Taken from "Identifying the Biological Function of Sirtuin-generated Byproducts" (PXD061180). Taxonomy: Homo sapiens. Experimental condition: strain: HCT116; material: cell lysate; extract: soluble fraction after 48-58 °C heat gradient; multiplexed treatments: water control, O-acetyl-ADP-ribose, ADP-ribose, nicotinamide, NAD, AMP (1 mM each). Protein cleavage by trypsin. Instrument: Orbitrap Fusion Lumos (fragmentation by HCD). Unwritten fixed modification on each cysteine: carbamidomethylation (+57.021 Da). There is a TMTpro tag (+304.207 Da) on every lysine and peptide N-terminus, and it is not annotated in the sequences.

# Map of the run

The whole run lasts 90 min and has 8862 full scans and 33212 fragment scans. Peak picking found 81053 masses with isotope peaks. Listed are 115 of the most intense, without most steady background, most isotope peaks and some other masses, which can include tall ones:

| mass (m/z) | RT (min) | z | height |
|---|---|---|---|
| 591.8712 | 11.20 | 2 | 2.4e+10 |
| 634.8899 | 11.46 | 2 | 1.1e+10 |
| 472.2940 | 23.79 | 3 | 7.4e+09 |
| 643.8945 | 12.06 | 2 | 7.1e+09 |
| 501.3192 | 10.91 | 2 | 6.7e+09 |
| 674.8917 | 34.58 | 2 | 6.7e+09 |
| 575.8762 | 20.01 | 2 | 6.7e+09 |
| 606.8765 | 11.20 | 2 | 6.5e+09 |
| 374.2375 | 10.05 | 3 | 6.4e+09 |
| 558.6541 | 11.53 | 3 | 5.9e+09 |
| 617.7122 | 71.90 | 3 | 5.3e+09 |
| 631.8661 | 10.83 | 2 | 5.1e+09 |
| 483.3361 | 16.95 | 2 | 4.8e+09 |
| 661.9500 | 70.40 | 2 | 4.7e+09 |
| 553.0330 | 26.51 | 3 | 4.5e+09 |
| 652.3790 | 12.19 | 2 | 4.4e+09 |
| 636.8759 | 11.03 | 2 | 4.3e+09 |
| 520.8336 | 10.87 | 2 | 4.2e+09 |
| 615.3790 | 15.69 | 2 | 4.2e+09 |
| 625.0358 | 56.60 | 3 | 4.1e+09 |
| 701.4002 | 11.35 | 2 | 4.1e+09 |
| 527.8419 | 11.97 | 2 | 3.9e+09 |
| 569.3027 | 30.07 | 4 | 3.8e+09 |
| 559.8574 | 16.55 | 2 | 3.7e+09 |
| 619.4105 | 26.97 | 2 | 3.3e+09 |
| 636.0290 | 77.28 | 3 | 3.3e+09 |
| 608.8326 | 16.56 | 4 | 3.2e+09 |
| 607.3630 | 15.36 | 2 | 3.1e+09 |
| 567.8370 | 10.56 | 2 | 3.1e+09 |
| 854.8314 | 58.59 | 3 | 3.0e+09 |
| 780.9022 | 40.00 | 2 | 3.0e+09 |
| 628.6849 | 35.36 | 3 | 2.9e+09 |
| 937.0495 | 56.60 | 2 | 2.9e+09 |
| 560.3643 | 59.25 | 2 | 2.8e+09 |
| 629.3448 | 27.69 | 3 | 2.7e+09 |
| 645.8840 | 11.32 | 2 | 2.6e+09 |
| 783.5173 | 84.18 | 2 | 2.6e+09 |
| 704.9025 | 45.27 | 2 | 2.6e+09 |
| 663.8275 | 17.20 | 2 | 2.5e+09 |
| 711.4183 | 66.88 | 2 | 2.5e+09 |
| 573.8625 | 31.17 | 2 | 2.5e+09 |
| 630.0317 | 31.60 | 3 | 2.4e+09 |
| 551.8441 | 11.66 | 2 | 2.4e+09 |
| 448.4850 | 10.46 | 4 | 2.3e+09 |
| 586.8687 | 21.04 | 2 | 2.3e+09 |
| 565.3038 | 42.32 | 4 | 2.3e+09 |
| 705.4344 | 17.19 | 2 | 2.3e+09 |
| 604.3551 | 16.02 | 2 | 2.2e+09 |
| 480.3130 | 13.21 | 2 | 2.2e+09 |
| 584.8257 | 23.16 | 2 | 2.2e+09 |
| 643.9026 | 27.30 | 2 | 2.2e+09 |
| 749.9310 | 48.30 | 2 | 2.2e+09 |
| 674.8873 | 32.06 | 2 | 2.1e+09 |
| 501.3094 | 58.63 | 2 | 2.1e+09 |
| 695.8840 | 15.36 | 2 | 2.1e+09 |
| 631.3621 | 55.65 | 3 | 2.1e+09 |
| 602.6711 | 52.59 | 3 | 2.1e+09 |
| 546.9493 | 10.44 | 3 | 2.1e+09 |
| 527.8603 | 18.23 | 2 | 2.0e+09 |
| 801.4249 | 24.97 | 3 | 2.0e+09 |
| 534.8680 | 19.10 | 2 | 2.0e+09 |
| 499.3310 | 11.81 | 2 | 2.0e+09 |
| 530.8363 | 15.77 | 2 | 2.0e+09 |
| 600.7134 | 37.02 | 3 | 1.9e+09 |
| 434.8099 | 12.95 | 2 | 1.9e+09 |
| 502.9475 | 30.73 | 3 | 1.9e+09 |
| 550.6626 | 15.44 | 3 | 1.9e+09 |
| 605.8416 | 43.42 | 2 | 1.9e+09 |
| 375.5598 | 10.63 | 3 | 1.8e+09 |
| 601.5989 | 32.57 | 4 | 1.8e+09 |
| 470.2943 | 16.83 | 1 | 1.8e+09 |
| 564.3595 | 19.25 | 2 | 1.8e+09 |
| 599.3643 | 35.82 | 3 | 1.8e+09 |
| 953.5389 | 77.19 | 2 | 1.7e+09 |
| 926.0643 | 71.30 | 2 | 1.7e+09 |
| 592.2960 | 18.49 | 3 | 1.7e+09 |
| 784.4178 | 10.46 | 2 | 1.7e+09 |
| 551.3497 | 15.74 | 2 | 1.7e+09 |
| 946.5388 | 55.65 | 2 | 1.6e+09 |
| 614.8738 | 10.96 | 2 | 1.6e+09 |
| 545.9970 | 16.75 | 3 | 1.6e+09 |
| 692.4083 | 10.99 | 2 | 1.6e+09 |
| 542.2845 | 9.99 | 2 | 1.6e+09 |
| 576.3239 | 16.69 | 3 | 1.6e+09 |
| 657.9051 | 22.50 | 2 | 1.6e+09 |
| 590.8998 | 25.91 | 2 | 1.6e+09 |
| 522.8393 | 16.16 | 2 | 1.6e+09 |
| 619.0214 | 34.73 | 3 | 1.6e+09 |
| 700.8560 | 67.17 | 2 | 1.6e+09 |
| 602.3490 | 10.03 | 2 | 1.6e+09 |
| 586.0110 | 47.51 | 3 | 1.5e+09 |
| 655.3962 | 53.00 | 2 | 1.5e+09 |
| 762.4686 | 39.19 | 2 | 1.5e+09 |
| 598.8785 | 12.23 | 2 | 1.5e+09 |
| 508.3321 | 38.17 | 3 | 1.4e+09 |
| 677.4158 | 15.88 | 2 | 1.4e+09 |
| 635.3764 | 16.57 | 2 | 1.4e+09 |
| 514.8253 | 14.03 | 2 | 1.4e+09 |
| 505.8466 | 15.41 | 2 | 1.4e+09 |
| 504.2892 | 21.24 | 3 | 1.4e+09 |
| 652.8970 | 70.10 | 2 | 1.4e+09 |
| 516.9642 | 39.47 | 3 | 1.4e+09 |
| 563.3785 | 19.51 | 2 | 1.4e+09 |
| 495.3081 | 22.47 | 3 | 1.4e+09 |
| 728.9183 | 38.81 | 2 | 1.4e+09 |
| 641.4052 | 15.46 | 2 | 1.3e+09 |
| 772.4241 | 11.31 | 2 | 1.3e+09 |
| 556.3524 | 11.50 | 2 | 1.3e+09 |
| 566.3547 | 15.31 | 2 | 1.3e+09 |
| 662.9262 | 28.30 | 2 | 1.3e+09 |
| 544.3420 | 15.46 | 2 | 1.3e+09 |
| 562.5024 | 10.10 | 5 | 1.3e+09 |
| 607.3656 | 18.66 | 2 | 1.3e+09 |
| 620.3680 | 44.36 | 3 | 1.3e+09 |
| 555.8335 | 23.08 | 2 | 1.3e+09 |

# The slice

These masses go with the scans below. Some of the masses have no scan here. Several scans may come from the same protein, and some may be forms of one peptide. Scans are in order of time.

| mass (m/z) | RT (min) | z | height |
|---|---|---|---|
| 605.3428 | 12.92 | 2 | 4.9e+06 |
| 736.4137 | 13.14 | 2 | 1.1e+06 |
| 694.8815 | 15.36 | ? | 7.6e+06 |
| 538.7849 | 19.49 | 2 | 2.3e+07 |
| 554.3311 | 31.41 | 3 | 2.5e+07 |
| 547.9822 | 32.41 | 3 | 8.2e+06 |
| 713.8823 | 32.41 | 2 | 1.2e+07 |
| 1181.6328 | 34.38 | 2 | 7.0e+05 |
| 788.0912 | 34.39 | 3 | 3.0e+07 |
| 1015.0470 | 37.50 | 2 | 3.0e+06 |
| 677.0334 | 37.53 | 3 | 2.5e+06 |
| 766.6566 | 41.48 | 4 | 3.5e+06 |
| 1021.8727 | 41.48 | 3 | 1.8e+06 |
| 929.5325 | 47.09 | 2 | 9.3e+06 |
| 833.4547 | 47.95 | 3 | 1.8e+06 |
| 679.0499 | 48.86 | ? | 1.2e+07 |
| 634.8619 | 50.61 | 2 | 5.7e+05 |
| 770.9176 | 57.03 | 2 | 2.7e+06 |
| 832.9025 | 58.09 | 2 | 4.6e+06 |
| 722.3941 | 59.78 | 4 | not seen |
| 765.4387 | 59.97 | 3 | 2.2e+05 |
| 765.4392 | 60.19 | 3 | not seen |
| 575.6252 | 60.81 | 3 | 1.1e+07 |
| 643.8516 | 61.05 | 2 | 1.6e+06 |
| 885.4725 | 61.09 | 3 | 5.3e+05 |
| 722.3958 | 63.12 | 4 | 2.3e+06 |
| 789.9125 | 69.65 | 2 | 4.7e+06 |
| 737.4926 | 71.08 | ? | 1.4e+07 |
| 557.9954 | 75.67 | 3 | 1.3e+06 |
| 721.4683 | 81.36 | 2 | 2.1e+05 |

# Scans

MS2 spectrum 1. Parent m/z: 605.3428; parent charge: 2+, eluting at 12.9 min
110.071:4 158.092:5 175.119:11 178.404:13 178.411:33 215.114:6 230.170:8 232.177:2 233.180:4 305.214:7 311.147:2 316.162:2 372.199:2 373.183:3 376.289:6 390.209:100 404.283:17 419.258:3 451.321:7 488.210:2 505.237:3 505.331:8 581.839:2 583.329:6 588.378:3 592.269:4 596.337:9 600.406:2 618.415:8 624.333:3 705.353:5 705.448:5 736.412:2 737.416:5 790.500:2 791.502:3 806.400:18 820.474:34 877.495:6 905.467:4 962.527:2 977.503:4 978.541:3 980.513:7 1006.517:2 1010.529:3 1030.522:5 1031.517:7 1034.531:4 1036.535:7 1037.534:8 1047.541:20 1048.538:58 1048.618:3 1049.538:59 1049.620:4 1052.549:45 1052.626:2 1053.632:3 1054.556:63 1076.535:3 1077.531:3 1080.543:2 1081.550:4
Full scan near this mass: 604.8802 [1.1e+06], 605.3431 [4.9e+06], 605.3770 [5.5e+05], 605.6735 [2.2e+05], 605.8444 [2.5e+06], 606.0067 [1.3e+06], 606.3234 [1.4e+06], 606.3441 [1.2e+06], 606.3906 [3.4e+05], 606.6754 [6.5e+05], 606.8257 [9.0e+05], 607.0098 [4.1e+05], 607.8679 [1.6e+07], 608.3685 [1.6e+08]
Explained peaks: 175.119: y1 | 390.209: y4 | 505.237: y5 | 592.269: y6 | 705.353: y7 | 806.400: y8 | 404.283: b1 | 505.331: b2 | 618.415: b3 | 705.448: b4 | 820.474: b5 | 877.495: b6 | 978.541: b7 | 158.092: y1-17 | 215.114: y2-17 | 316.162: y3-17 | 372.199: y4-18 | 373.183: y4-17 | 488.210: y5-17 | 600.406: b3-18 | 376.289: a1 | 596.337: p-18(2+) | 305.214: whole tag
Putative IDs: {"VTLSDGTGR": 0.99}
From: NudC domain-containing protein 1 (NUDCD1, Q96RS6)

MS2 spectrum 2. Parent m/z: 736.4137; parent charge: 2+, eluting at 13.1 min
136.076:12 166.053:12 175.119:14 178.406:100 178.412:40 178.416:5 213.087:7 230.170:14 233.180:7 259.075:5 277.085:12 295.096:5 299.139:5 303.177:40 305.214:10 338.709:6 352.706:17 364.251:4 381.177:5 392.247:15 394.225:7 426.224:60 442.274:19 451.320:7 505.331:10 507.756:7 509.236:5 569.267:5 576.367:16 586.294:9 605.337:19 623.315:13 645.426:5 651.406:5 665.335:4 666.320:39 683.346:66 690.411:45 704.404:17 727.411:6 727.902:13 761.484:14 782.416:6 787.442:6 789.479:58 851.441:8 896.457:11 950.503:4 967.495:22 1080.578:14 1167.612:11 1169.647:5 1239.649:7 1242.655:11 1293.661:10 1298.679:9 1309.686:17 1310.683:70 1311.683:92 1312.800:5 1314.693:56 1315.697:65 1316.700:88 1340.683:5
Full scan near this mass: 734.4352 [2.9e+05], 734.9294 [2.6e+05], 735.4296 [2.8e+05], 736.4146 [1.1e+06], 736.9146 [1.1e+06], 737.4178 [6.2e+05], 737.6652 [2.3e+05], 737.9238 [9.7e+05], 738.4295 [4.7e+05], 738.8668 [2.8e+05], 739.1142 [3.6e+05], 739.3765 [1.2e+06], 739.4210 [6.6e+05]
Explained peaks: 175.119: y1 | 303.177: y2 | 586.294: y5 | 683.346: y6 | 782.416: y7 | 896.457: y8 | 967.495: y9 | 1080.578: y10 | 392.247: b1 | 505.331: b2 | 576.367: b3 | 690.411: b4 | 789.479: b5 | 1169.647: b9 | 569.267: y5-17 | 665.335: y6-18 | 666.320: y6-17 | 364.251: a1 | 761.484: a5 | 727.411: p-18(2+) | 727.902: p-17(2+) | 381.177: int PPGE | 509.236: int PPGEQ | 305.214: whole tag
Putative IDs: {"SLANVPPGEQR": 0.99}
From: Splicing factor 3B subunit 3 (SF3B3, Q15393)

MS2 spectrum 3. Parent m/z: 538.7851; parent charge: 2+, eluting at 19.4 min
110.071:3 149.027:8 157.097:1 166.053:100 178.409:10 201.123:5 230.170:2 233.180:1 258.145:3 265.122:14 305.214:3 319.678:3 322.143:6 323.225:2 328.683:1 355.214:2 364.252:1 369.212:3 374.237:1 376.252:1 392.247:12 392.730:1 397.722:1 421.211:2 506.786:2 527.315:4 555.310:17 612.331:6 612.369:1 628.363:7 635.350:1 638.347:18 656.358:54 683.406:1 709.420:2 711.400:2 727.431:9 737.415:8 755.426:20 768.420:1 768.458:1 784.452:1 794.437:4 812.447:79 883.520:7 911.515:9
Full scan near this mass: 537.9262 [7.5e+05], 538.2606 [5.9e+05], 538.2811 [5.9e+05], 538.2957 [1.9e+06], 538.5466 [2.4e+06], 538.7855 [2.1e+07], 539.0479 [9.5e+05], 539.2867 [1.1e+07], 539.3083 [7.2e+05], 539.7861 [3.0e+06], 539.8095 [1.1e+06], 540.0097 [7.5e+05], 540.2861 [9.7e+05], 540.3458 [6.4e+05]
Explained peaks: 166.053: y1 | 265.122: y2 | 322.143: y3 | 421.211: y4 | 392.247: b1 | 555.310: b2 | 656.358: b3 | 755.426: b4 | 812.447: b5 | 911.515: b6 | 201.123: y2-64 | 258.145: y3-64 | 638.347: b3-18 | 737.415: b4-18 | 794.437: b5-18 | 364.252: a1 | 527.315: a2 | 628.363: a3 | 727.431: a4 | 784.452: a5 | 883.520: a6 | 506.786: p-64(2+) | 157.097: int VG | 305.214: whole tag
Putative IDs: {"SYTVGVM[Oxidation]": 0.99}
From: Serpin H1 (SERPINH1, P50454)

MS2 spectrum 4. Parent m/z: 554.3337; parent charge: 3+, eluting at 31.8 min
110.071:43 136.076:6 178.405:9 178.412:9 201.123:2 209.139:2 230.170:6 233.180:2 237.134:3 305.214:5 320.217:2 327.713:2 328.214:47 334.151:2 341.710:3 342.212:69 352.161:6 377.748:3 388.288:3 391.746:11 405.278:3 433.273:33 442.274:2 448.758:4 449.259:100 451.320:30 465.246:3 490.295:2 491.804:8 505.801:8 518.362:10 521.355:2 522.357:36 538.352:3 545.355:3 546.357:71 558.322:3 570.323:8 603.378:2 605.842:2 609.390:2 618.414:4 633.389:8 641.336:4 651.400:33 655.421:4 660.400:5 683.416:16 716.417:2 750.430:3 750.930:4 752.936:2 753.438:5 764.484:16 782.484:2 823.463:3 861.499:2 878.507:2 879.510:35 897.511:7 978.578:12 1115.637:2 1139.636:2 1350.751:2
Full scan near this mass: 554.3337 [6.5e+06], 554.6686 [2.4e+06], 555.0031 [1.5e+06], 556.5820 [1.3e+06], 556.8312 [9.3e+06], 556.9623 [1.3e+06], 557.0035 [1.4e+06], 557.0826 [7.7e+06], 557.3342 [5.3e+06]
Explained peaks: 451.320: y1 | 522.357: y2 | 651.400: y3 | 764.484: y4 | 879.510: y5 | 978.578: y6 | 1115.637: y7 | 558.322: y7(2+) | 433.273: b1 | 546.357: b2 | 683.416: b3 | 342.212: b3(2+) | 782.484: b4 | 391.746: b4(2+) | 897.511: b5 | 449.259: b5(2+) | 505.801: b6(2+) | 1139.636: b7 | 570.323: b7(2+) | 605.842: b8(2+) | 633.389: y3-18 | 861.499: y5-18 | 405.278: a1 | 518.362: a2 | 655.421: a3 | 209.139: int HV-28 | 237.134: int HV | 352.161: int HVD | 465.246: int IHVD | 110.071: Imm-H | 305.214: whole tag
Putative IDs: {"QIHVDIEAK": 0.99}
From: Utrophin (UTRN, P46939)

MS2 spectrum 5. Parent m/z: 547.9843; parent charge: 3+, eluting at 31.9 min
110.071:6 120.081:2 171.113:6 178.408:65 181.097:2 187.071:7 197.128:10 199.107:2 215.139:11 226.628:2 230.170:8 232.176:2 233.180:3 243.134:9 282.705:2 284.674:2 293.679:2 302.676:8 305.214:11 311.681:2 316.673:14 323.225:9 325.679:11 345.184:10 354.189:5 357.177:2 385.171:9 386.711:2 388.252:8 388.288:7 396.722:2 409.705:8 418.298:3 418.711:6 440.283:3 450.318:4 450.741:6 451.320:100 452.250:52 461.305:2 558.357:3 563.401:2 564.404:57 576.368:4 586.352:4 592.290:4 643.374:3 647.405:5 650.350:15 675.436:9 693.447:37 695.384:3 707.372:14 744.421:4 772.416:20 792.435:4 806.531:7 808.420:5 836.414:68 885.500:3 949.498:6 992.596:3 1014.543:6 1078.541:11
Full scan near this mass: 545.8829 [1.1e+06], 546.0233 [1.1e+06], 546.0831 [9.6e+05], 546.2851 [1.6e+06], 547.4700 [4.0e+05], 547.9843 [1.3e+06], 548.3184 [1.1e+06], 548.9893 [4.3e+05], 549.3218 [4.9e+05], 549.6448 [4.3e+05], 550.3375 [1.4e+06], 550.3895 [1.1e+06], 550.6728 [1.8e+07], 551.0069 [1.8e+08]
Explained peaks: 451.320: y1 | 564.404: y2 | 282.705: y2(2+) | 693.447: y3 | 806.531: y4 | 992.596: y6 | 452.250: b1 | 650.350: b3 | 707.372: b4 | 836.414: b5 | 949.498: b6 | 1078.541: b7 | 675.436: y3-18 | 586.352: b3-64 | 643.374: b4-64 | 772.416: b5-64 | 885.500: b6-64 | 1014.543: b7-64 | 808.420: a5 | 171.113: int PT-28 | 181.097: int PT-18 | 187.071: int GE | 199.107: int PT | 215.139: int EI-28 | 243.134: int EI | 385.171: int PTGE | 305.214: whole tag
Putative IDs: {"M[Oxidation]PTGEIEIK": 0.99}
From: Aspartate--tRNA ligase, mitochondrial (DARS2, Q6PI48)

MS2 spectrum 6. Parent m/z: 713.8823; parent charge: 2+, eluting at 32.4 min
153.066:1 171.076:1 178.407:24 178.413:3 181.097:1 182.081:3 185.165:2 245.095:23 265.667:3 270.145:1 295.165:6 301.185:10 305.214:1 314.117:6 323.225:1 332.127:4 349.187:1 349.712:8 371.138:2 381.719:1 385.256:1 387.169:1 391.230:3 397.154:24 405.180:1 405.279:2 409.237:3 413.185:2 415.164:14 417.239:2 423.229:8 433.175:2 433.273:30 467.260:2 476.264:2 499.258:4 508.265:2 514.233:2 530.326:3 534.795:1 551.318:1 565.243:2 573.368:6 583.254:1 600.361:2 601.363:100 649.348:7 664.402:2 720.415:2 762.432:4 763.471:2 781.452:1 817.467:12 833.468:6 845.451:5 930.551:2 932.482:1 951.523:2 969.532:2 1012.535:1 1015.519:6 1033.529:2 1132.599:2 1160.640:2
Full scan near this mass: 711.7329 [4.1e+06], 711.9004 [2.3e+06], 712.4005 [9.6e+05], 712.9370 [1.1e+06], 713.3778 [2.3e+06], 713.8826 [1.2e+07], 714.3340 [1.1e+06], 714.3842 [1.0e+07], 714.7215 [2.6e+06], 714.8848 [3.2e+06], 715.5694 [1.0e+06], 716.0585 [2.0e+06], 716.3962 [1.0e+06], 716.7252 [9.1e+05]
Explained peaks: 182.081: y1 | 295.165: y2 | 433.273: b1 | 530.326: b2 | 601.363: b3 | 845.451: b5 | 932.482: b6 | 1033.529: b7 | 1132.599: b8 | 781.452: b5-64 | 969.532: b7-64 | 1015.519: b7-18 | 405.279: a1 | 573.368: a3 | 245.095: int PM[Oxidation] | 314.117: int PM[Oxidation]S-18 | 332.127: int PM[Oxidation]S | 413.185: int PAPM[Oxidation] | 433.175: int PM[Oxidation]ST | 305.214: whole tag
Putative IDs: {"QPAPM[Oxidation]STVLY": 0.99}
From: NudC domain-containing protein 1 (NUDCD1, Q96RS6)

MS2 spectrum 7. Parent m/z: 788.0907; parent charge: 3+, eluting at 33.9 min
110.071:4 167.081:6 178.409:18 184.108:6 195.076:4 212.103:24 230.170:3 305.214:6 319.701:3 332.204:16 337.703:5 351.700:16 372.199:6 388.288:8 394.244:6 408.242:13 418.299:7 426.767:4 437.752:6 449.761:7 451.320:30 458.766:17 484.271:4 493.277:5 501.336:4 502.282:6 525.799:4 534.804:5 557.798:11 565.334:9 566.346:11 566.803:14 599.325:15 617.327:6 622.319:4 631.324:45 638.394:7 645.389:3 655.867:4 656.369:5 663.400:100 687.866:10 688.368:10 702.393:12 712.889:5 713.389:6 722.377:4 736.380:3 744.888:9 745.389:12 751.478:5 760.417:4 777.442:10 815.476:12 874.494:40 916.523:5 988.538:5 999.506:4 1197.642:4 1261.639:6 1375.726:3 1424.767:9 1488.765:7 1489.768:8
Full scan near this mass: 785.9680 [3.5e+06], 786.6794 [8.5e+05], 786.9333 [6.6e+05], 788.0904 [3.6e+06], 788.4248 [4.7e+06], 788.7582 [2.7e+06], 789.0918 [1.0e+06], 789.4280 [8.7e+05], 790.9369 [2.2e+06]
Explained peaks: 451.320: y1 | 566.346: y2 | 663.400: y3 | 332.204: y3(2+) | 777.442: y4 | 874.494: y5 | 437.752: y5(2+) | 988.538: y6 | 418.299: b1 | 565.334: b2 | 702.393: b3 | 351.700: b3(2+) | 815.476: b4 | 408.242: b4(2+) | 916.523: b5 | 458.766: b5(2+) | 502.282: b6(2+) | 566.803: b7(2+) | 1261.639: b8 | 631.324: b8(2+) | 687.866: b9(2+) | 1488.765: b10 | 744.888: b10(2+) | 645.389: y3-18 | 760.417: y4-17 | 501.336: b2-64 | 638.394: b3-64 | 751.478: b4-64 | 449.761: b5-18(2+) | 493.277: b6-18(2+) | 557.798: b7-18(2+) | 1197.642: b8-64 | 622.319: b8-18(2+) | 1424.767: b10-64 | 736.380: b10-17(2+) | 184.108: int NP-28 | 212.103: int NP | 110.071: Imm-H | 305.214: whole tag | 688.368: b9(2+) 13C | 745.389: b10(2+) 13C | 1489.768: b10 13C
Putative IDs: {"LM[Oxidation]HLTSEELNPNPDK": 0.99}
From: NudC domain-containing protein 1 (NUDCD1, Q96RS6)

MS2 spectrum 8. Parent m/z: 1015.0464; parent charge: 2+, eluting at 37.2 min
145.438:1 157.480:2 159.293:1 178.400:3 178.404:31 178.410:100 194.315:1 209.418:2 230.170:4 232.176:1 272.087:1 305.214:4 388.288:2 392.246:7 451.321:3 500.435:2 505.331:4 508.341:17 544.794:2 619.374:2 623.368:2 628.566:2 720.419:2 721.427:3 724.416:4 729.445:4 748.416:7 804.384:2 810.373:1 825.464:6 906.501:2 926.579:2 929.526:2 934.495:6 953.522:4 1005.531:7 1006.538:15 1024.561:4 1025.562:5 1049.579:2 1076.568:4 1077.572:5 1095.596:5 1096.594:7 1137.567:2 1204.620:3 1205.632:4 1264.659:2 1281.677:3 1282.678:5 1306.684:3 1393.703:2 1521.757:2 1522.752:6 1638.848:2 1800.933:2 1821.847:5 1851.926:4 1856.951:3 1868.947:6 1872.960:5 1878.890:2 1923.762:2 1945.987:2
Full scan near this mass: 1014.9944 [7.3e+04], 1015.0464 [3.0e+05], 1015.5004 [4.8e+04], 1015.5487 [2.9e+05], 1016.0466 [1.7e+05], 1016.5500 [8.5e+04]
Explained peaks: 451.321: y1 | 508.341: y2 | 623.368: y3 | 724.416: y4 | 825.464: y5 | 953.522: y6 | 1024.561: y7 | 1095.596: y8 | 1281.677: y9 | 392.246: b1 | 505.331: b2 | 619.374: b3 | 748.416: b4 | 934.495: b5 | 1005.531: b6 | 1076.568: b7 | 1204.620: b8 | 1521.757: b11 | 1264.659: y9-17 | 1393.703: y10-17 | 720.419: a4 | 906.501: a5 | 1006.538: p-17(2+) | 305.214: whole tag | 1025.562: y7 13C | 1077.572: b7 13C | 1096.594: y8 13C
Putative IDs: {"SINEWAAQTTDGK": 0.99}
From: Serpin H1 (SERPINH1, P50454)

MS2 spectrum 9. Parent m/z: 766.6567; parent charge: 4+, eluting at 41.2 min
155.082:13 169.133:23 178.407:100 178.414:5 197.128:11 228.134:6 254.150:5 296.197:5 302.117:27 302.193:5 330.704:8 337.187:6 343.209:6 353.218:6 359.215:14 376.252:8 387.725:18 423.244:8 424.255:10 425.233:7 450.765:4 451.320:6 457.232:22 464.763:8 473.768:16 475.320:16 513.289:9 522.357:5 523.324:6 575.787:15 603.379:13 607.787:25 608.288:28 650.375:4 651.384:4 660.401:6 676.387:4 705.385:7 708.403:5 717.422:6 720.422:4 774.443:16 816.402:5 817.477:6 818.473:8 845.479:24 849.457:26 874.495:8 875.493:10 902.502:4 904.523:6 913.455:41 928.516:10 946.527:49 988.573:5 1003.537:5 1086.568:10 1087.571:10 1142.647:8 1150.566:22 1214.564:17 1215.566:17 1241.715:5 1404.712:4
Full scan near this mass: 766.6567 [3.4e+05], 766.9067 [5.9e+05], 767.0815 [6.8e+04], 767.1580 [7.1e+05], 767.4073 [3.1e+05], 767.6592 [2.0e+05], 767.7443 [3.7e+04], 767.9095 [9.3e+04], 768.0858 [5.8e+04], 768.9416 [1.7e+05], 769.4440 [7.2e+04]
Explained peaks: 343.209: y3 | 816.402: y7 | 913.455: y8 | 457.232: y8(2+) | 1214.564: y11 | 607.787: y11(2+) | 376.252: b1 | 475.320: b2 | 603.379: b3 | 660.401: b4 | 717.422: b5 | 774.443: b6 | 845.479: b7 | 946.527: b8 | 1142.647: b10 | 1241.715: b11 | 849.457: y8-64 | 425.233: y8-64(2+) | 1150.566: y11-64 | 575.787: y11-64(2+) | 928.516: b8-18 | 228.134: int VGA | 254.150: int GPV | 296.197: int PVV | 302.117: int PGM[Oxidation] | 353.218: int PVVG | 424.255: int PVVGA | 523.324: int PVVGAV | 608.288: y11(2+) 13C | 1215.566: y11 13C
Putative IDs: {"AVQGGGATPVVGAVQGPVPGM[Oxidation]PPM[Oxidation]TQAPR": 0.99}
From: U1 small nuclear ribonucleoprotein A (SNRPA, P09012)

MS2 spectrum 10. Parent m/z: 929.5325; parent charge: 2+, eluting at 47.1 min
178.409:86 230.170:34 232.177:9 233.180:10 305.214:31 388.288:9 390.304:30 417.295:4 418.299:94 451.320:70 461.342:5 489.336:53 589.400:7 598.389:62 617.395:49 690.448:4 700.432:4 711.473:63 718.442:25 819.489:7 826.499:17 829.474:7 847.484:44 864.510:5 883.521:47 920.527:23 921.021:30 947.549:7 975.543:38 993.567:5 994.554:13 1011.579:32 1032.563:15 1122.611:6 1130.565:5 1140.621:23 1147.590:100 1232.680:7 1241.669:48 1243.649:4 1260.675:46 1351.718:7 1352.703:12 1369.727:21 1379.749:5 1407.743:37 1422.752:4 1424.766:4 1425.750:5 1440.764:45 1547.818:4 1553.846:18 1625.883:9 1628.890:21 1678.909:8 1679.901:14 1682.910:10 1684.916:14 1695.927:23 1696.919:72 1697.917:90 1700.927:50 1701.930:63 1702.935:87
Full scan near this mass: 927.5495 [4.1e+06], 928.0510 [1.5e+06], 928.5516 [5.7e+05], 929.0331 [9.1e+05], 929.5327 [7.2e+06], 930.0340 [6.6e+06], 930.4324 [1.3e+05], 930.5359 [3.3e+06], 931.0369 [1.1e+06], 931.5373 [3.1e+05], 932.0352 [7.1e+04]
Explained peaks: 451.320: y1 | 598.389: y2 | 711.473: y3 | 826.499: y4 | 883.521: y5 | 1011.579: y6 | 1140.621: y7 | 1241.669: y8 | 1369.727: y9 | 1440.764: y10 | 418.299: b1 | 489.336: b2 | 617.395: b3 | 718.442: b4 | 847.484: b5 | 975.543: b6 | 1032.563: b7 | 1147.590: b8 | 1260.675: b9 | 1407.743: b10 | 993.567: y6-18 | 994.554: y6-17 | 1122.611: y7-18 | 1351.718: y9-18 | 1352.703: y9-17 | 1422.752: y10-18 | 700.432: b4-18 | 829.474: b5-18 | 1130.565: b8-17 | 1243.649: b9-17 | 390.304: a1 | 461.342: a2 | 589.400: a3 | 690.448: a4 | 819.489: a5 | 947.549: a6 | 1232.680: a9 | 1379.749: a10 | 920.527: p-18(2+) | 921.021: p-17(2+) | 305.214: whole tag
Putative IDs: {"LAQTEQGDIFK": 0.99}
From: Splicing factor 3B subunit 3 (SF3B3, Q15393)

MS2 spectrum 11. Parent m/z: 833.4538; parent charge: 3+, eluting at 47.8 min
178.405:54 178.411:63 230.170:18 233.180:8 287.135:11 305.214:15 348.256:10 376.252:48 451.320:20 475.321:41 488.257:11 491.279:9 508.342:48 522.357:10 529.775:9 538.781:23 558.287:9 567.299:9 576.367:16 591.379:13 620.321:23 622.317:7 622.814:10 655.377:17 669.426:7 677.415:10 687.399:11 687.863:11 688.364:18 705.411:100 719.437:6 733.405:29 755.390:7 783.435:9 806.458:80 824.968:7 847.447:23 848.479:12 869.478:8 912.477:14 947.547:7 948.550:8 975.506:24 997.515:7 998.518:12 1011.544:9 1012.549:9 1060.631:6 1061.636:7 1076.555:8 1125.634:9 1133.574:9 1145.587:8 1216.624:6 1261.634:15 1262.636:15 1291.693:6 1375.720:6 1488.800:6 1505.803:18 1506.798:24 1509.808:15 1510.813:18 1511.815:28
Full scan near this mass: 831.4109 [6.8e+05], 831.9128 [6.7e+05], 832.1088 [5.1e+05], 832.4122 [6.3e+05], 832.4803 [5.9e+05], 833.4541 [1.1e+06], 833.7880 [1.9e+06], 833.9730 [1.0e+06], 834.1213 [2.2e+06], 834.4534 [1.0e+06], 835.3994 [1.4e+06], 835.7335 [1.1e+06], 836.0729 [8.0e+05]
Explained peaks: 451.320: y1 | 508.342: y2 | 655.377: y3 | 783.435: y4 | 912.477: y5 | 1011.544: y6 | 376.252: b1 | 491.279: b2 | 620.321: b3 | 733.405: b4 | 847.447: b5 | 975.506: b6 | 1076.555: b7 | 1133.574: b8 | 1261.634: b9 | 591.379: y3-64 | 719.437: y4-64 | 848.479: y5-64 | 947.547: y6-64 | 1060.631: y7-64 | 348.256: a1 | 705.411: a4 | 287.135: int QTG | 305.214: whole tag | 948.550: y6-64 13C | 1012.549: y6 13C | 1061.636: y7-64 13C | 1262.636: b9 13C
Putative IDs: {"ADELNQTGQILVEQM[Oxidation]GK": 0.99}
From: Utrophin (UTRN, P46939)

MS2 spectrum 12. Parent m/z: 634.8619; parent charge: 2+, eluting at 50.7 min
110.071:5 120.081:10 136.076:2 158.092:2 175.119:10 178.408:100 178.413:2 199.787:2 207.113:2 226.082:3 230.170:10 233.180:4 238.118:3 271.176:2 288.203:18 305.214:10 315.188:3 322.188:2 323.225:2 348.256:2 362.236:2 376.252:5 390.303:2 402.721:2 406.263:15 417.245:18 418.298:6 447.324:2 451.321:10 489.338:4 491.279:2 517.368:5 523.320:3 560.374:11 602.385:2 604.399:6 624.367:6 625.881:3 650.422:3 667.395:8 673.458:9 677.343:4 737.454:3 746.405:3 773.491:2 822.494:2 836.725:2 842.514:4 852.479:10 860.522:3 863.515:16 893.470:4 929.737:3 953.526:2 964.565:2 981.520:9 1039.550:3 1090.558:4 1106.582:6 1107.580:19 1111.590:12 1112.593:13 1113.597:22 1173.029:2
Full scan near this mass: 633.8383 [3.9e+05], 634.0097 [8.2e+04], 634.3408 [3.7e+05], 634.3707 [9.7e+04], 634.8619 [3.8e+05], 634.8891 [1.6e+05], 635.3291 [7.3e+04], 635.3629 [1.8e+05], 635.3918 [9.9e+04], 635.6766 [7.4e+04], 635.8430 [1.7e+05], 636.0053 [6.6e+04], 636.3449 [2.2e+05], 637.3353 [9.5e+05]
Explained peaks: 175.119: y1 | 288.203: y2 | 417.245: y3 | 746.405: y6 | 893.470: y7 | 376.252: b1 | 523.320: b2 | 624.367: b3 | 737.454: b4 | 852.479: b5 | 981.520: b6 | 158.092: y1-17 | 271.176: y2-17 | 348.256: a1 | 953.526: a6 | 120.081: Imm-F | 305.214: whole tag
Putative IDs: {"AFTLDELR": 0.99}
From: Melanotransferrin (MELTF, P08582)

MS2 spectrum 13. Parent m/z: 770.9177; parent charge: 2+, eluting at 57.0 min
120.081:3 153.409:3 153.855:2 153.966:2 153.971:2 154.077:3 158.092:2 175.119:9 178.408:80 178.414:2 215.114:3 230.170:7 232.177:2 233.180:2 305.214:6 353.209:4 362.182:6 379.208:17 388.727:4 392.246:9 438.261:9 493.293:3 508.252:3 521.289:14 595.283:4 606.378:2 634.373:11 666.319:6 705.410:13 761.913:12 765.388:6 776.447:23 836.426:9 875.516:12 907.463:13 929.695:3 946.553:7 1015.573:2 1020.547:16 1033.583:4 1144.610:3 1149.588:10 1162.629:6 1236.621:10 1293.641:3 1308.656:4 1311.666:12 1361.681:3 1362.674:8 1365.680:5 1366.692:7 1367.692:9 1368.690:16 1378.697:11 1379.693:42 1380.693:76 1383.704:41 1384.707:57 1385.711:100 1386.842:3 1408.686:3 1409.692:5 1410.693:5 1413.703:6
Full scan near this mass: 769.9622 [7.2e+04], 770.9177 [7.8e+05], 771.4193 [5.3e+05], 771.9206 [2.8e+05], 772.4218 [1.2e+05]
Explained peaks: 175.119: y1 | 379.208: y3 | 508.252: y4 | 595.283: y5 | 666.319: y6 | 765.388: y7 | 836.426: y8 | 907.463: y9 | 1020.547: y10 | 1149.588: y11 | 392.246: b1 | 521.289: b2 | 634.373: b3 | 705.410: b4 | 776.447: b5 | 875.516: b6 | 946.553: b7 | 1033.583: b8 | 1162.629: b9 | 158.092: y1-17 | 215.114: y2-17 | 362.182: y3-17 | 1015.573: b8-18 | 1144.610: b9-18 | 493.293: a2 | 606.378: a3 | 761.913: p-18(2+) | 120.081: Imm-F | 305.214: whole tag
Putative IDs: {"SELAAVASEFGR": 0.99}
From: E3 ubiquitin-protein ligase TRIM41 (TRIM41, Q8WV44)

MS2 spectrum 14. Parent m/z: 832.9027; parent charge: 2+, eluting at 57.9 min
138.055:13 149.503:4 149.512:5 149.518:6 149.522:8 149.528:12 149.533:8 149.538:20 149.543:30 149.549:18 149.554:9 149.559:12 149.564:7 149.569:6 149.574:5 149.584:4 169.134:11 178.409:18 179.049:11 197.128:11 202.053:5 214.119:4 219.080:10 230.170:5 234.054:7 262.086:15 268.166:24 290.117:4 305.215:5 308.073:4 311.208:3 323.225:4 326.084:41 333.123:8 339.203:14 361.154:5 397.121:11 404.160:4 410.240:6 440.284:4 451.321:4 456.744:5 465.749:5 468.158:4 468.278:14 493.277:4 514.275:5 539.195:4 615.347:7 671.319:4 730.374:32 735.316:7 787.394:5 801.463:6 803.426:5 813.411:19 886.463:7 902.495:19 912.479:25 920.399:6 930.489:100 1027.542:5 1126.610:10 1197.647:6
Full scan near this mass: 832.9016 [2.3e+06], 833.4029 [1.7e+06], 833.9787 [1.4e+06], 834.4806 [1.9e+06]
Explained peaks: 179.049: y1 | 326.084: y2 | 397.121: y3 | 468.158: y4 | 539.195: y5 | 735.316: y7 | 468.278: b1 | 615.347: b2 | 730.374: b3 | 930.489: b5 | 1027.542: b6 | 1126.610: b7 | 1197.647: b8 | 262.086: y2-64 | 308.073: y2-18 | 333.123: y3-64 | 404.160: y4-64 | 671.319: y7-64 | 813.411: b4-18 | 912.479: b5-18 | 440.284: a1 | 902.495: a5 | 169.134: int VP-28 | 197.128: int VP | 214.119: int AAA | 219.080: int AM[Oxidation] | 268.166: int PVA | 290.117: int AAM[Oxidation] | 339.203: int PVAA | 361.154: int AAAM[Oxidation] | 410.240: int PVAAA | 305.215: whole tag
Putative IDs: {"YFDTVPVAAAM[Oxidation]C": 0.99}
From: Splicing factor 3B subunit 3 (SF3B3, Q15393)

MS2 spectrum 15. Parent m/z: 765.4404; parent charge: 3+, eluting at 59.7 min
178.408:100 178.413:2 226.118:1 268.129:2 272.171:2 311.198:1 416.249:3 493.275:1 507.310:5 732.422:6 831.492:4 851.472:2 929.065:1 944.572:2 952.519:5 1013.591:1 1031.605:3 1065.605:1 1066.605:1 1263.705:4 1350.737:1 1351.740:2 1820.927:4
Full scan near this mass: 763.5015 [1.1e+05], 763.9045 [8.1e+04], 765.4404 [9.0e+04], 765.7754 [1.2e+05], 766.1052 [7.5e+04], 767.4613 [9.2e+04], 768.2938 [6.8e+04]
Explained peaks: 272.171: y2 | 851.472: y8 | 952.519: y9 | 1065.605: y10 | 1263.705: y12 | 1350.737: y13 | 507.310: b2 | 732.422: b4 | 831.492: b5 | 944.572: b6 | 1031.605: b7 | 1013.591: b7-18 | 493.275: int PPNAL | 1066.605: y10 13C
Putative IDs: {"TTPQVLSPTITSPPNALPR": 0.99}
From: Cell division cycle protein 27 homolog (CDC27, P30260)

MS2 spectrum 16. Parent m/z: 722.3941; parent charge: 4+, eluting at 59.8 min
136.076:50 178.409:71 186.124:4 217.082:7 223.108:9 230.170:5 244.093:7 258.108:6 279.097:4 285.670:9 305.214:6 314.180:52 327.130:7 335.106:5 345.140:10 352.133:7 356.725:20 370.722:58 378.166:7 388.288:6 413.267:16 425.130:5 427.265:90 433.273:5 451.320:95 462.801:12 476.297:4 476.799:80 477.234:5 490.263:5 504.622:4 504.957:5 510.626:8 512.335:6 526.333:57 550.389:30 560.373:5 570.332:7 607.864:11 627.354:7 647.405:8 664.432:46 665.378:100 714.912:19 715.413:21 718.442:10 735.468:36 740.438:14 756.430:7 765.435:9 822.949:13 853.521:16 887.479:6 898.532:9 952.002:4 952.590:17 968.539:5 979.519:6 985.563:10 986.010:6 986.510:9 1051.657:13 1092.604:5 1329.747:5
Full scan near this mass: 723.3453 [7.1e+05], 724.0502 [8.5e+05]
Explained peaks: 451.320: y1 | 550.389: y2 | 664.432: y3 | 735.468: y4 | 898.532: y5 | 985.563: y6 | 433.273: b2 | 570.332: b3 | 285.670: b3(2+) | 627.354: b4 | 314.180: b4(2+) | 740.438: b5 | 370.722: b5(2+) | 853.521: b6 | 427.265: b6(2+) | 952.590: b7 | 476.799: b7(2+) | 1051.657: b8 | 526.333: b8(2+) | 607.864: b9(2+) | 1329.747: b10 | 665.378: b10(2+) | 714.912: b11(2+) | 765.435: b12(2+) | 822.949: b13(2+) | 647.405: y3-17 | 718.442: y4-17 | 968.539: y6-17 | 756.430: b12-18(2+) | 986.010: b16-18(2+) | 986.510: b16-17(2+) | 217.082: int TD | 244.093: int DQ | 258.108: int QE | 279.097: int YD | 327.130: int TDQ-18 | 345.140: int TDQ | 378.166: int VYD | 477.234: int VVYD | 136.076: Imm-Y | 305.214: whole tag | 715.413: b11(2+) 13C
Putative IDs: {"GAHGIIVVYDVTDQESYANVK": 0.99}
From: Ras-related protein Rab-1B (RAB1B, Q9H0U4)

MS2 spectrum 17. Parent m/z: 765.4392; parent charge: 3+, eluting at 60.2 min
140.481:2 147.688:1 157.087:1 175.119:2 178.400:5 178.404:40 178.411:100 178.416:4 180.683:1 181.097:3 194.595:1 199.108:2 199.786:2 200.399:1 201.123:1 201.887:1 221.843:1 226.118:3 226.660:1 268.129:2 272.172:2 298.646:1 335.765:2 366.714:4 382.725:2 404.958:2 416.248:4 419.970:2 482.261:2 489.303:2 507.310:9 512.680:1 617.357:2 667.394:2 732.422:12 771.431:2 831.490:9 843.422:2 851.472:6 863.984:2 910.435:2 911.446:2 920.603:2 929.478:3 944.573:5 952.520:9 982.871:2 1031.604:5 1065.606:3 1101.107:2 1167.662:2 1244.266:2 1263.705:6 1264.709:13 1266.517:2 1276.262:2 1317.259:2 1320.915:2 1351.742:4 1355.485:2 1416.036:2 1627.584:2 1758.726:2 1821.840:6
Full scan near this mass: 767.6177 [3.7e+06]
Same precursor as scan 15 and at about the same time. The peaks in common include scan 15's b5, b6, b7, y2, y8, y9, y10 and y12.
Explained peaks: 175.119: y1 | 272.172: y2 | 667.394: y6 | 382.725: y7(2+) | 851.472: y8 | 952.520: y9 | 1065.606: y10 | 1263.705: y12 | 507.310: b2 | 732.422: b4 | 831.490: b5 | 944.573: b6 | 1031.604: b7 | 489.303: b2-18
Putative IDs: {"TTPQVLSPTITSPPNALPR": 0.99}
From: Cell division cycle protein 27 homolog (CDC27, P30260)

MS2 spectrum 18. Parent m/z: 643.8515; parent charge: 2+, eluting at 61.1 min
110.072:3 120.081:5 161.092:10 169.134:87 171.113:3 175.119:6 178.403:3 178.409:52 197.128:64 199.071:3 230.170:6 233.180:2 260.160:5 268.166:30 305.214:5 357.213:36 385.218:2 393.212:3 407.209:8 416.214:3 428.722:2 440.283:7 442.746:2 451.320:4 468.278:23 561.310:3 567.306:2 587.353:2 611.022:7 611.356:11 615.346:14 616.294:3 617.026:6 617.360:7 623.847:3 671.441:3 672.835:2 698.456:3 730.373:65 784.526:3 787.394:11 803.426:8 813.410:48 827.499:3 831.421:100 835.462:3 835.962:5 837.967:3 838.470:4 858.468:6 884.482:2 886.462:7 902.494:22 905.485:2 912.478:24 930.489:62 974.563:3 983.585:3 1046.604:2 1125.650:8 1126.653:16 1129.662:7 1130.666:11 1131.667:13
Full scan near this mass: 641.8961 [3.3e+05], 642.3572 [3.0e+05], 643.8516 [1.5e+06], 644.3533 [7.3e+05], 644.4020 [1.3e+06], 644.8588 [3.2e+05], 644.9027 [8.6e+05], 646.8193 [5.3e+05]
Compared with scan 14, this peptide measures about 378.10 Da lighter. The peaks in common include that scan's b1, b2, b3 and b5. Moved by the same mass: that scan's y5 to 161.092 (y2 here), y7 to 357.213 (y4 here).
Explained peaks: 161.092: y2 | 260.160: y3 | 357.213: y4 | 468.278: b1 | 615.346: b2 | 730.373: b3 | 831.421: b4 | 930.489: b5 | 813.410: b4-18 | 912.478: b5-18 | 440.283: a1 | 587.353: a2 | 803.426: a4 | 902.494: a5 | 169.134: int VP-28 | 171.113: int VA | 197.128: int VP | 268.166: int PVA | 120.081: Imm-F | 305.214: whole tag
Putative IDs: {"YFDTVPVAA": 0.99}
From: Splicing factor 3B subunit 3 (SF3B3, Q15393)

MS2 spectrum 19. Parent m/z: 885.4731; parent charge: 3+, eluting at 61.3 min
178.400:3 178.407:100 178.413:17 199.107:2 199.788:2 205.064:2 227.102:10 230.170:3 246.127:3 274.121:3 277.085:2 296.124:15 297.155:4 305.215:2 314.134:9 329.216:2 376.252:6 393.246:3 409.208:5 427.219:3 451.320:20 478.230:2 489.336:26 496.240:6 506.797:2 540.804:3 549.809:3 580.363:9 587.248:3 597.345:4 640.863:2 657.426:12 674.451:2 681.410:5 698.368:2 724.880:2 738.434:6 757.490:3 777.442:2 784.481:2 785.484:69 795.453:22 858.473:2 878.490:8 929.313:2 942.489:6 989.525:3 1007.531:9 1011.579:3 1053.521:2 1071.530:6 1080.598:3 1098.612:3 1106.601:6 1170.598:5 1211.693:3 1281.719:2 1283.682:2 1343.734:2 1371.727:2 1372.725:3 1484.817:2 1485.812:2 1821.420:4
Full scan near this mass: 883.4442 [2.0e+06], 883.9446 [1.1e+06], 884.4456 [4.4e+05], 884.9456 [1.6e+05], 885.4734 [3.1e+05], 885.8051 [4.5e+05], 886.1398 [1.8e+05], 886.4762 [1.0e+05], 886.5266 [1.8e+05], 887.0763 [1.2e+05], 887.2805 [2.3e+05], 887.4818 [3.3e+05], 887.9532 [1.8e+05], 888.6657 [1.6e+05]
Explained peaks: 451.320: y1 | 580.363: y2 | 681.410: y3 | 738.434: y4 | 795.453: y5 | 942.489: y6 | 1071.530: y7 | 1170.598: y8 | 1283.682: y9 | 376.252: b1 | 489.336: b2 | 657.426: b4 | 785.484: b5 | 1011.579: b7 | 1098.612: b8 | 1211.693: b9 | 1371.727: b10 | 1484.817: b11 | 777.442: y5-18 | 878.490: y6-64 | 1007.531: y7-64 | 1053.521: y7-18 | 1106.601: y8-64 | 1080.598: b8-18 | 757.490: a5 | 1343.734: a10 | 199.107: int PE-28 | 205.064: int M[Oxidation]G | 227.102: int PE | 246.127: int LC-28 | 274.121: int LC | 277.085: int EM[Oxidation] | 296.124: int PES-18 | 297.155: int PAQ | 314.134: int PES | 427.219: int PESL | 587.248: int PESLC | 305.215: whole tag | 1372.725: b10 13C | 1485.812: b11 13C
Putative IDs: {"ALPAQPESLCIVEM[Oxidation]GGTEK": 0.99}
From: Splicing factor 3B subunit 3 (SF3B3, Q15393)

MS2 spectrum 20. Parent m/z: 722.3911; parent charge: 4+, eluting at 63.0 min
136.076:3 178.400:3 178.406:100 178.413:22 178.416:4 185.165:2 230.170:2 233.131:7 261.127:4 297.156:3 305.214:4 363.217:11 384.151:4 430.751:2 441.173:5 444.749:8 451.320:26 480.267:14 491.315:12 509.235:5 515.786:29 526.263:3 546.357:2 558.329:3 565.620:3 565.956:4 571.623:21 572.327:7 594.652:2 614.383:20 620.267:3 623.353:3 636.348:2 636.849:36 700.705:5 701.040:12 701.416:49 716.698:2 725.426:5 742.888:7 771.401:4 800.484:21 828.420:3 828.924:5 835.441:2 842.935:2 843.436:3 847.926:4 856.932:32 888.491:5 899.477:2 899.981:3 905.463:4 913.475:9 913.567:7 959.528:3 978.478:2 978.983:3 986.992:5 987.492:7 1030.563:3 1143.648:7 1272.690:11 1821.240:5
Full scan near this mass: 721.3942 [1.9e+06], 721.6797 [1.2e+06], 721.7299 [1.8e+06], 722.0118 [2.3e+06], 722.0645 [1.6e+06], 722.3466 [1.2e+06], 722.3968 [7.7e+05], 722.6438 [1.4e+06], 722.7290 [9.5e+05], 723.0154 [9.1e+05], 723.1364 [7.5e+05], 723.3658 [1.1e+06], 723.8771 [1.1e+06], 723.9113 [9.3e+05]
Explained peaks: 451.320: y1 | 614.383: y2 | 701.416: y3 | 800.484: y4 | 913.567: y5 | 491.315: b2 | 725.426: b4 | 363.217: b4(2+) | 888.491: b5 | 444.749: b5(2+) | 959.528: b6 | 480.267: b6(2+) | 1030.563: b7 | 515.786: b7(2+) | 1143.648: b8 | 572.327: b8(2+) | 1272.690: b9 | 636.849: b9(2+) | 742.888: b11(2+) | 771.401: b12(2+) | 828.420: b13(2+) | 856.932: b14(2+) | 913.475: b15(2+) | 986.992: b16(2+) | 847.926: b14-18(2+) | 978.478: b16-17(2+) | 233.131: int LM[Oxidation]-28 | 261.127: int LM[Oxidation] | 384.151: int PDGN | 441.173: int PDGNG | 136.076: Imm-Y | 305.214: whole tag | 828.924: b13(2+) 13C | 978.983: b16-17(2+) 13C | 987.492: b16(2+) 13C
Putative IDs: {"SVPHYAAIEPDGNGLM[Oxidation]IVSYK with an M+1 precursor": 0.99}
From: NudC domain-containing protein 1 (NUDCD1, Q96RS6)

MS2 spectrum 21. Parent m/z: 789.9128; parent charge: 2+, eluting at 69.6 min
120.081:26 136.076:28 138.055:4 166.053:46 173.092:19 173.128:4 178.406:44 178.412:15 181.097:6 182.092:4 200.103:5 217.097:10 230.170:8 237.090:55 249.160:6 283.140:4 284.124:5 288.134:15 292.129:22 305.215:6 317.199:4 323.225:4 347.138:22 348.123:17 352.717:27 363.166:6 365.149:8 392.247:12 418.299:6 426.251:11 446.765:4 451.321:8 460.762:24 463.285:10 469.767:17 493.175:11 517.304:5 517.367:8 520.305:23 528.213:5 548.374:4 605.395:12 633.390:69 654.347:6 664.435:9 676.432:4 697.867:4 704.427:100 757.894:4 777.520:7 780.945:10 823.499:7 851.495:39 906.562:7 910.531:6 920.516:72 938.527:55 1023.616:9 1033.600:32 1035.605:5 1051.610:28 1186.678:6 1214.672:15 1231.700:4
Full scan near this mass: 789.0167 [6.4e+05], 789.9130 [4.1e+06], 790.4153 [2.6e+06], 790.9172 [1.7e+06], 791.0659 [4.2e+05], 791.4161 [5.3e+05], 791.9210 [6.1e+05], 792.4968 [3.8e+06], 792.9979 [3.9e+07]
Explained peaks: 166.053: y1 | 237.090: y2 | 365.149: y3 | 528.213: y4 | 392.247: b1 | 463.285: b2 | 520.305: b3 | 633.390: b4 | 704.427: b5 | 851.495: b6 | 938.527: b7 | 1051.610: b8 | 1214.672: b9 | 173.092: y2-64 | 347.138: y3-18 | 348.123: y3-17 | 920.516: b7-18 | 1033.600: b8-18 | 605.395: a4 | 676.432: a5 | 823.499: a6 | 910.531: a7 | 1023.616: a8 | 1186.678: a9 | 200.103: int QA | 292.129: int YQ | 363.166: int YQA | 120.081: Imm-F | 136.076: Imm-Y | 305.215: whole tag
Putative IDs: {"SAGLAFSLYQAM[Oxidation]": 0.99}
From: Serpin H1 (SERPINH1, P50454)

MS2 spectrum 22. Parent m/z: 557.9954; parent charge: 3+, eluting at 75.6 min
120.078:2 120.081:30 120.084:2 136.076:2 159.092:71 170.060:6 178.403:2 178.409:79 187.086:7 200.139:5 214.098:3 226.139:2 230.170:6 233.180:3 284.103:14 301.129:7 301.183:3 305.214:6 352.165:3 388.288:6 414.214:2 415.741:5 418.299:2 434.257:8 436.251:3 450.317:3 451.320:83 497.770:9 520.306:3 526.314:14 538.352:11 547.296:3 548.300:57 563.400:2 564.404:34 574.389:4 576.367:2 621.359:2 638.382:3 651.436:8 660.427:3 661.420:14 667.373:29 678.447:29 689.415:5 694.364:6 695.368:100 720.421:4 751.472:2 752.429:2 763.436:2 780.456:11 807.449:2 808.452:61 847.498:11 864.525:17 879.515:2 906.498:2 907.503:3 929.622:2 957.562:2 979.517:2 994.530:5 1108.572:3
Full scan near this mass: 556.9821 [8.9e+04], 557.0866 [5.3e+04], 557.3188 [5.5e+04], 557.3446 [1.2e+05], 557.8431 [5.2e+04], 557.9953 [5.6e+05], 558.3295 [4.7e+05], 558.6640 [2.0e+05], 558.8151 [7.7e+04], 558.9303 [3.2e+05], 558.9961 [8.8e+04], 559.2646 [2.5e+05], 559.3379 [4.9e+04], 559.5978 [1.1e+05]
Explained peaks: 451.320: y1 | 564.404: y2 | 678.447: y3 | 864.525: y4 | 434.257: b1 | 548.300: b2 | 695.368: b3 | 808.452: b4 | 994.530: b5 | 1108.572: b6 | 661.420: y3-17 | 847.498: y4-17 | 520.306: a2 | 667.373: a3 | 780.456: a4 | 301.129: int WN | 414.214: int IWN | 120.081: Imm-F | 159.092: Imm-W | 305.214: whole tag
Putative IDs: {"ENFIWNLK": 0.99}
From: Hydroxylysine kinase (HYKK, A2RU49)

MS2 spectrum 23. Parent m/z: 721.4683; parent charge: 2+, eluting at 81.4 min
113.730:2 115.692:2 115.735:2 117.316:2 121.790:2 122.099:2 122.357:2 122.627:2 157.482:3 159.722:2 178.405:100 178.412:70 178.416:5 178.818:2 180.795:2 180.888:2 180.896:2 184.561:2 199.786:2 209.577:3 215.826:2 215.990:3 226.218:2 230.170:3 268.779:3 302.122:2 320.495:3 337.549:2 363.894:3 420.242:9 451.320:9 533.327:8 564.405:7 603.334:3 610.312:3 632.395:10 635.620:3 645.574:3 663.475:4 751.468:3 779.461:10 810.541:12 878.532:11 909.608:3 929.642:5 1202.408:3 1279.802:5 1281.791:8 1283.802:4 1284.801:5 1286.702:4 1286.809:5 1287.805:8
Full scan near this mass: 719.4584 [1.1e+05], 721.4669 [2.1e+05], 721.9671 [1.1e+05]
Explained peaks: -
Putative IDs: no peptide assigned

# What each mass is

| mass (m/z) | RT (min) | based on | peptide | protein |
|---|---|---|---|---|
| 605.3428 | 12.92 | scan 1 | VTLSDGTGR | NUDCD1 |
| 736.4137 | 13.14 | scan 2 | SLANVPPGEQR | SF3B3 |
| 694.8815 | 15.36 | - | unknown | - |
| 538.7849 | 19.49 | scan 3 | SYTVGVM[Oxidation] | SERPINH1 |
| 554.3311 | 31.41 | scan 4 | QIHVDIEAK | UTRN |
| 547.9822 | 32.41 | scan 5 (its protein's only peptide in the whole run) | M[Oxidation]PTGEIEIK | DARS2 (rests on one peptide) |
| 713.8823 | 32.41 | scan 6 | QPAPM[Oxidation]STVLY | NUDCD1 |
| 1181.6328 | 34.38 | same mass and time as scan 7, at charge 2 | LM[Oxidation]HLTSEELNPNPDK | NUDCD1 |
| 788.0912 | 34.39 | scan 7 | LM[Oxidation]HLTSEELNPNPDK | NUDCD1 |
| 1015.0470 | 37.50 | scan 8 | SINEWAAQTTDGK | SERPINH1 |
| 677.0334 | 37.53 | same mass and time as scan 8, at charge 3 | SINEWAAQTTDGK | SERPINH1 |
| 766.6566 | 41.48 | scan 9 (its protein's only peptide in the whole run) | AVQGGGATPVVGAVQGPVPGM[Oxidation]PPM[Oxidation]TQAPR | SNRPA (rests on one peptide) |
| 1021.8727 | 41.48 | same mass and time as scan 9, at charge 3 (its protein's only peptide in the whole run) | AVQGGGATPVVGAVQGPVPGM[Oxidation]PPM[Oxidation]TQAPR | SNRPA (rests on one peptide) |
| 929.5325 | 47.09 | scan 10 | LAQTEQGDIFK | SF3B3 |
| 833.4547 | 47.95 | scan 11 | ADELNQTGQILVEQM[Oxidation]GK | UTRN |
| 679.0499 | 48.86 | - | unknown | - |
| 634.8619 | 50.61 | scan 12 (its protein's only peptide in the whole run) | AFTLDELR | MELTF (rests on one peptide) |
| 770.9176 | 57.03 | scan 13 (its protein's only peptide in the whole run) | SELAAVASEFGR | TRIM41 (rests on one peptide) |
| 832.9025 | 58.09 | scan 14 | YFDTVPVAAAM[Oxidation]C | SF3B3 |
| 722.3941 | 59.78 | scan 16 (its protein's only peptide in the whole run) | GAHGIIVVYDVTDQESYANVK | RAB1B (rests on one peptide) |
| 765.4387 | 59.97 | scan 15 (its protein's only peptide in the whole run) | TTPQVLSPTITSPPNALPR | CDC27 (rests on one peptide) |
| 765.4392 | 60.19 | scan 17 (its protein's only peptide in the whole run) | TTPQVLSPTITSPPNALPR | CDC27 (rests on one peptide) |
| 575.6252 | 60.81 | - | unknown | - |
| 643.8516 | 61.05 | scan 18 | YFDTVPVAA | SF3B3 |
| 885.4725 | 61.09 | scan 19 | ALPAQPESLCIVEM[Oxidation]GGTEK | SF3B3 |
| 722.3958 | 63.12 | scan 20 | SVPHYAAIEPDGNGLM[Oxidation]IVSYK with an M+1 precursor | NUDCD1 |
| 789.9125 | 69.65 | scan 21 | SAGLAFSLYQAM[Oxidation] | SERPINH1 |
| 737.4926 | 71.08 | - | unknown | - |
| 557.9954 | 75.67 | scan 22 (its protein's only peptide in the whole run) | ENFIWNLK | HYKK (rests on one peptide) |
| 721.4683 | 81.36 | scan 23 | unknown | - |

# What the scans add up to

- Scans 1, 6, 7 and 20: 4 peptides of NudC domain-containing protein 1 (NUDCD1, Q96RS6). These scans cover residues 127-135, 230-250, 383-397 and 522-531 of its 583 residues.
- Scans 2, 10, 14, 18 and 19: 5 peptides of Splicing factor 3B subunit 3 (SF3B3, Q15393). These scans cover residues 302-312, 329-340, 591-601 and 632-650 of its 1217 residues.
- Scans 3, 8 and 21: 3 peptides of Serpin H1 (SERPINH1, P50454). These scans cover residues 47-58, 172-184 and 229-235 of its 418 residues.
- Scans 4 and 11: 2 peptides of Utrophin (UTRN, P46939). These scans cover residues 681-689 and 745-761 of its 3433 residues.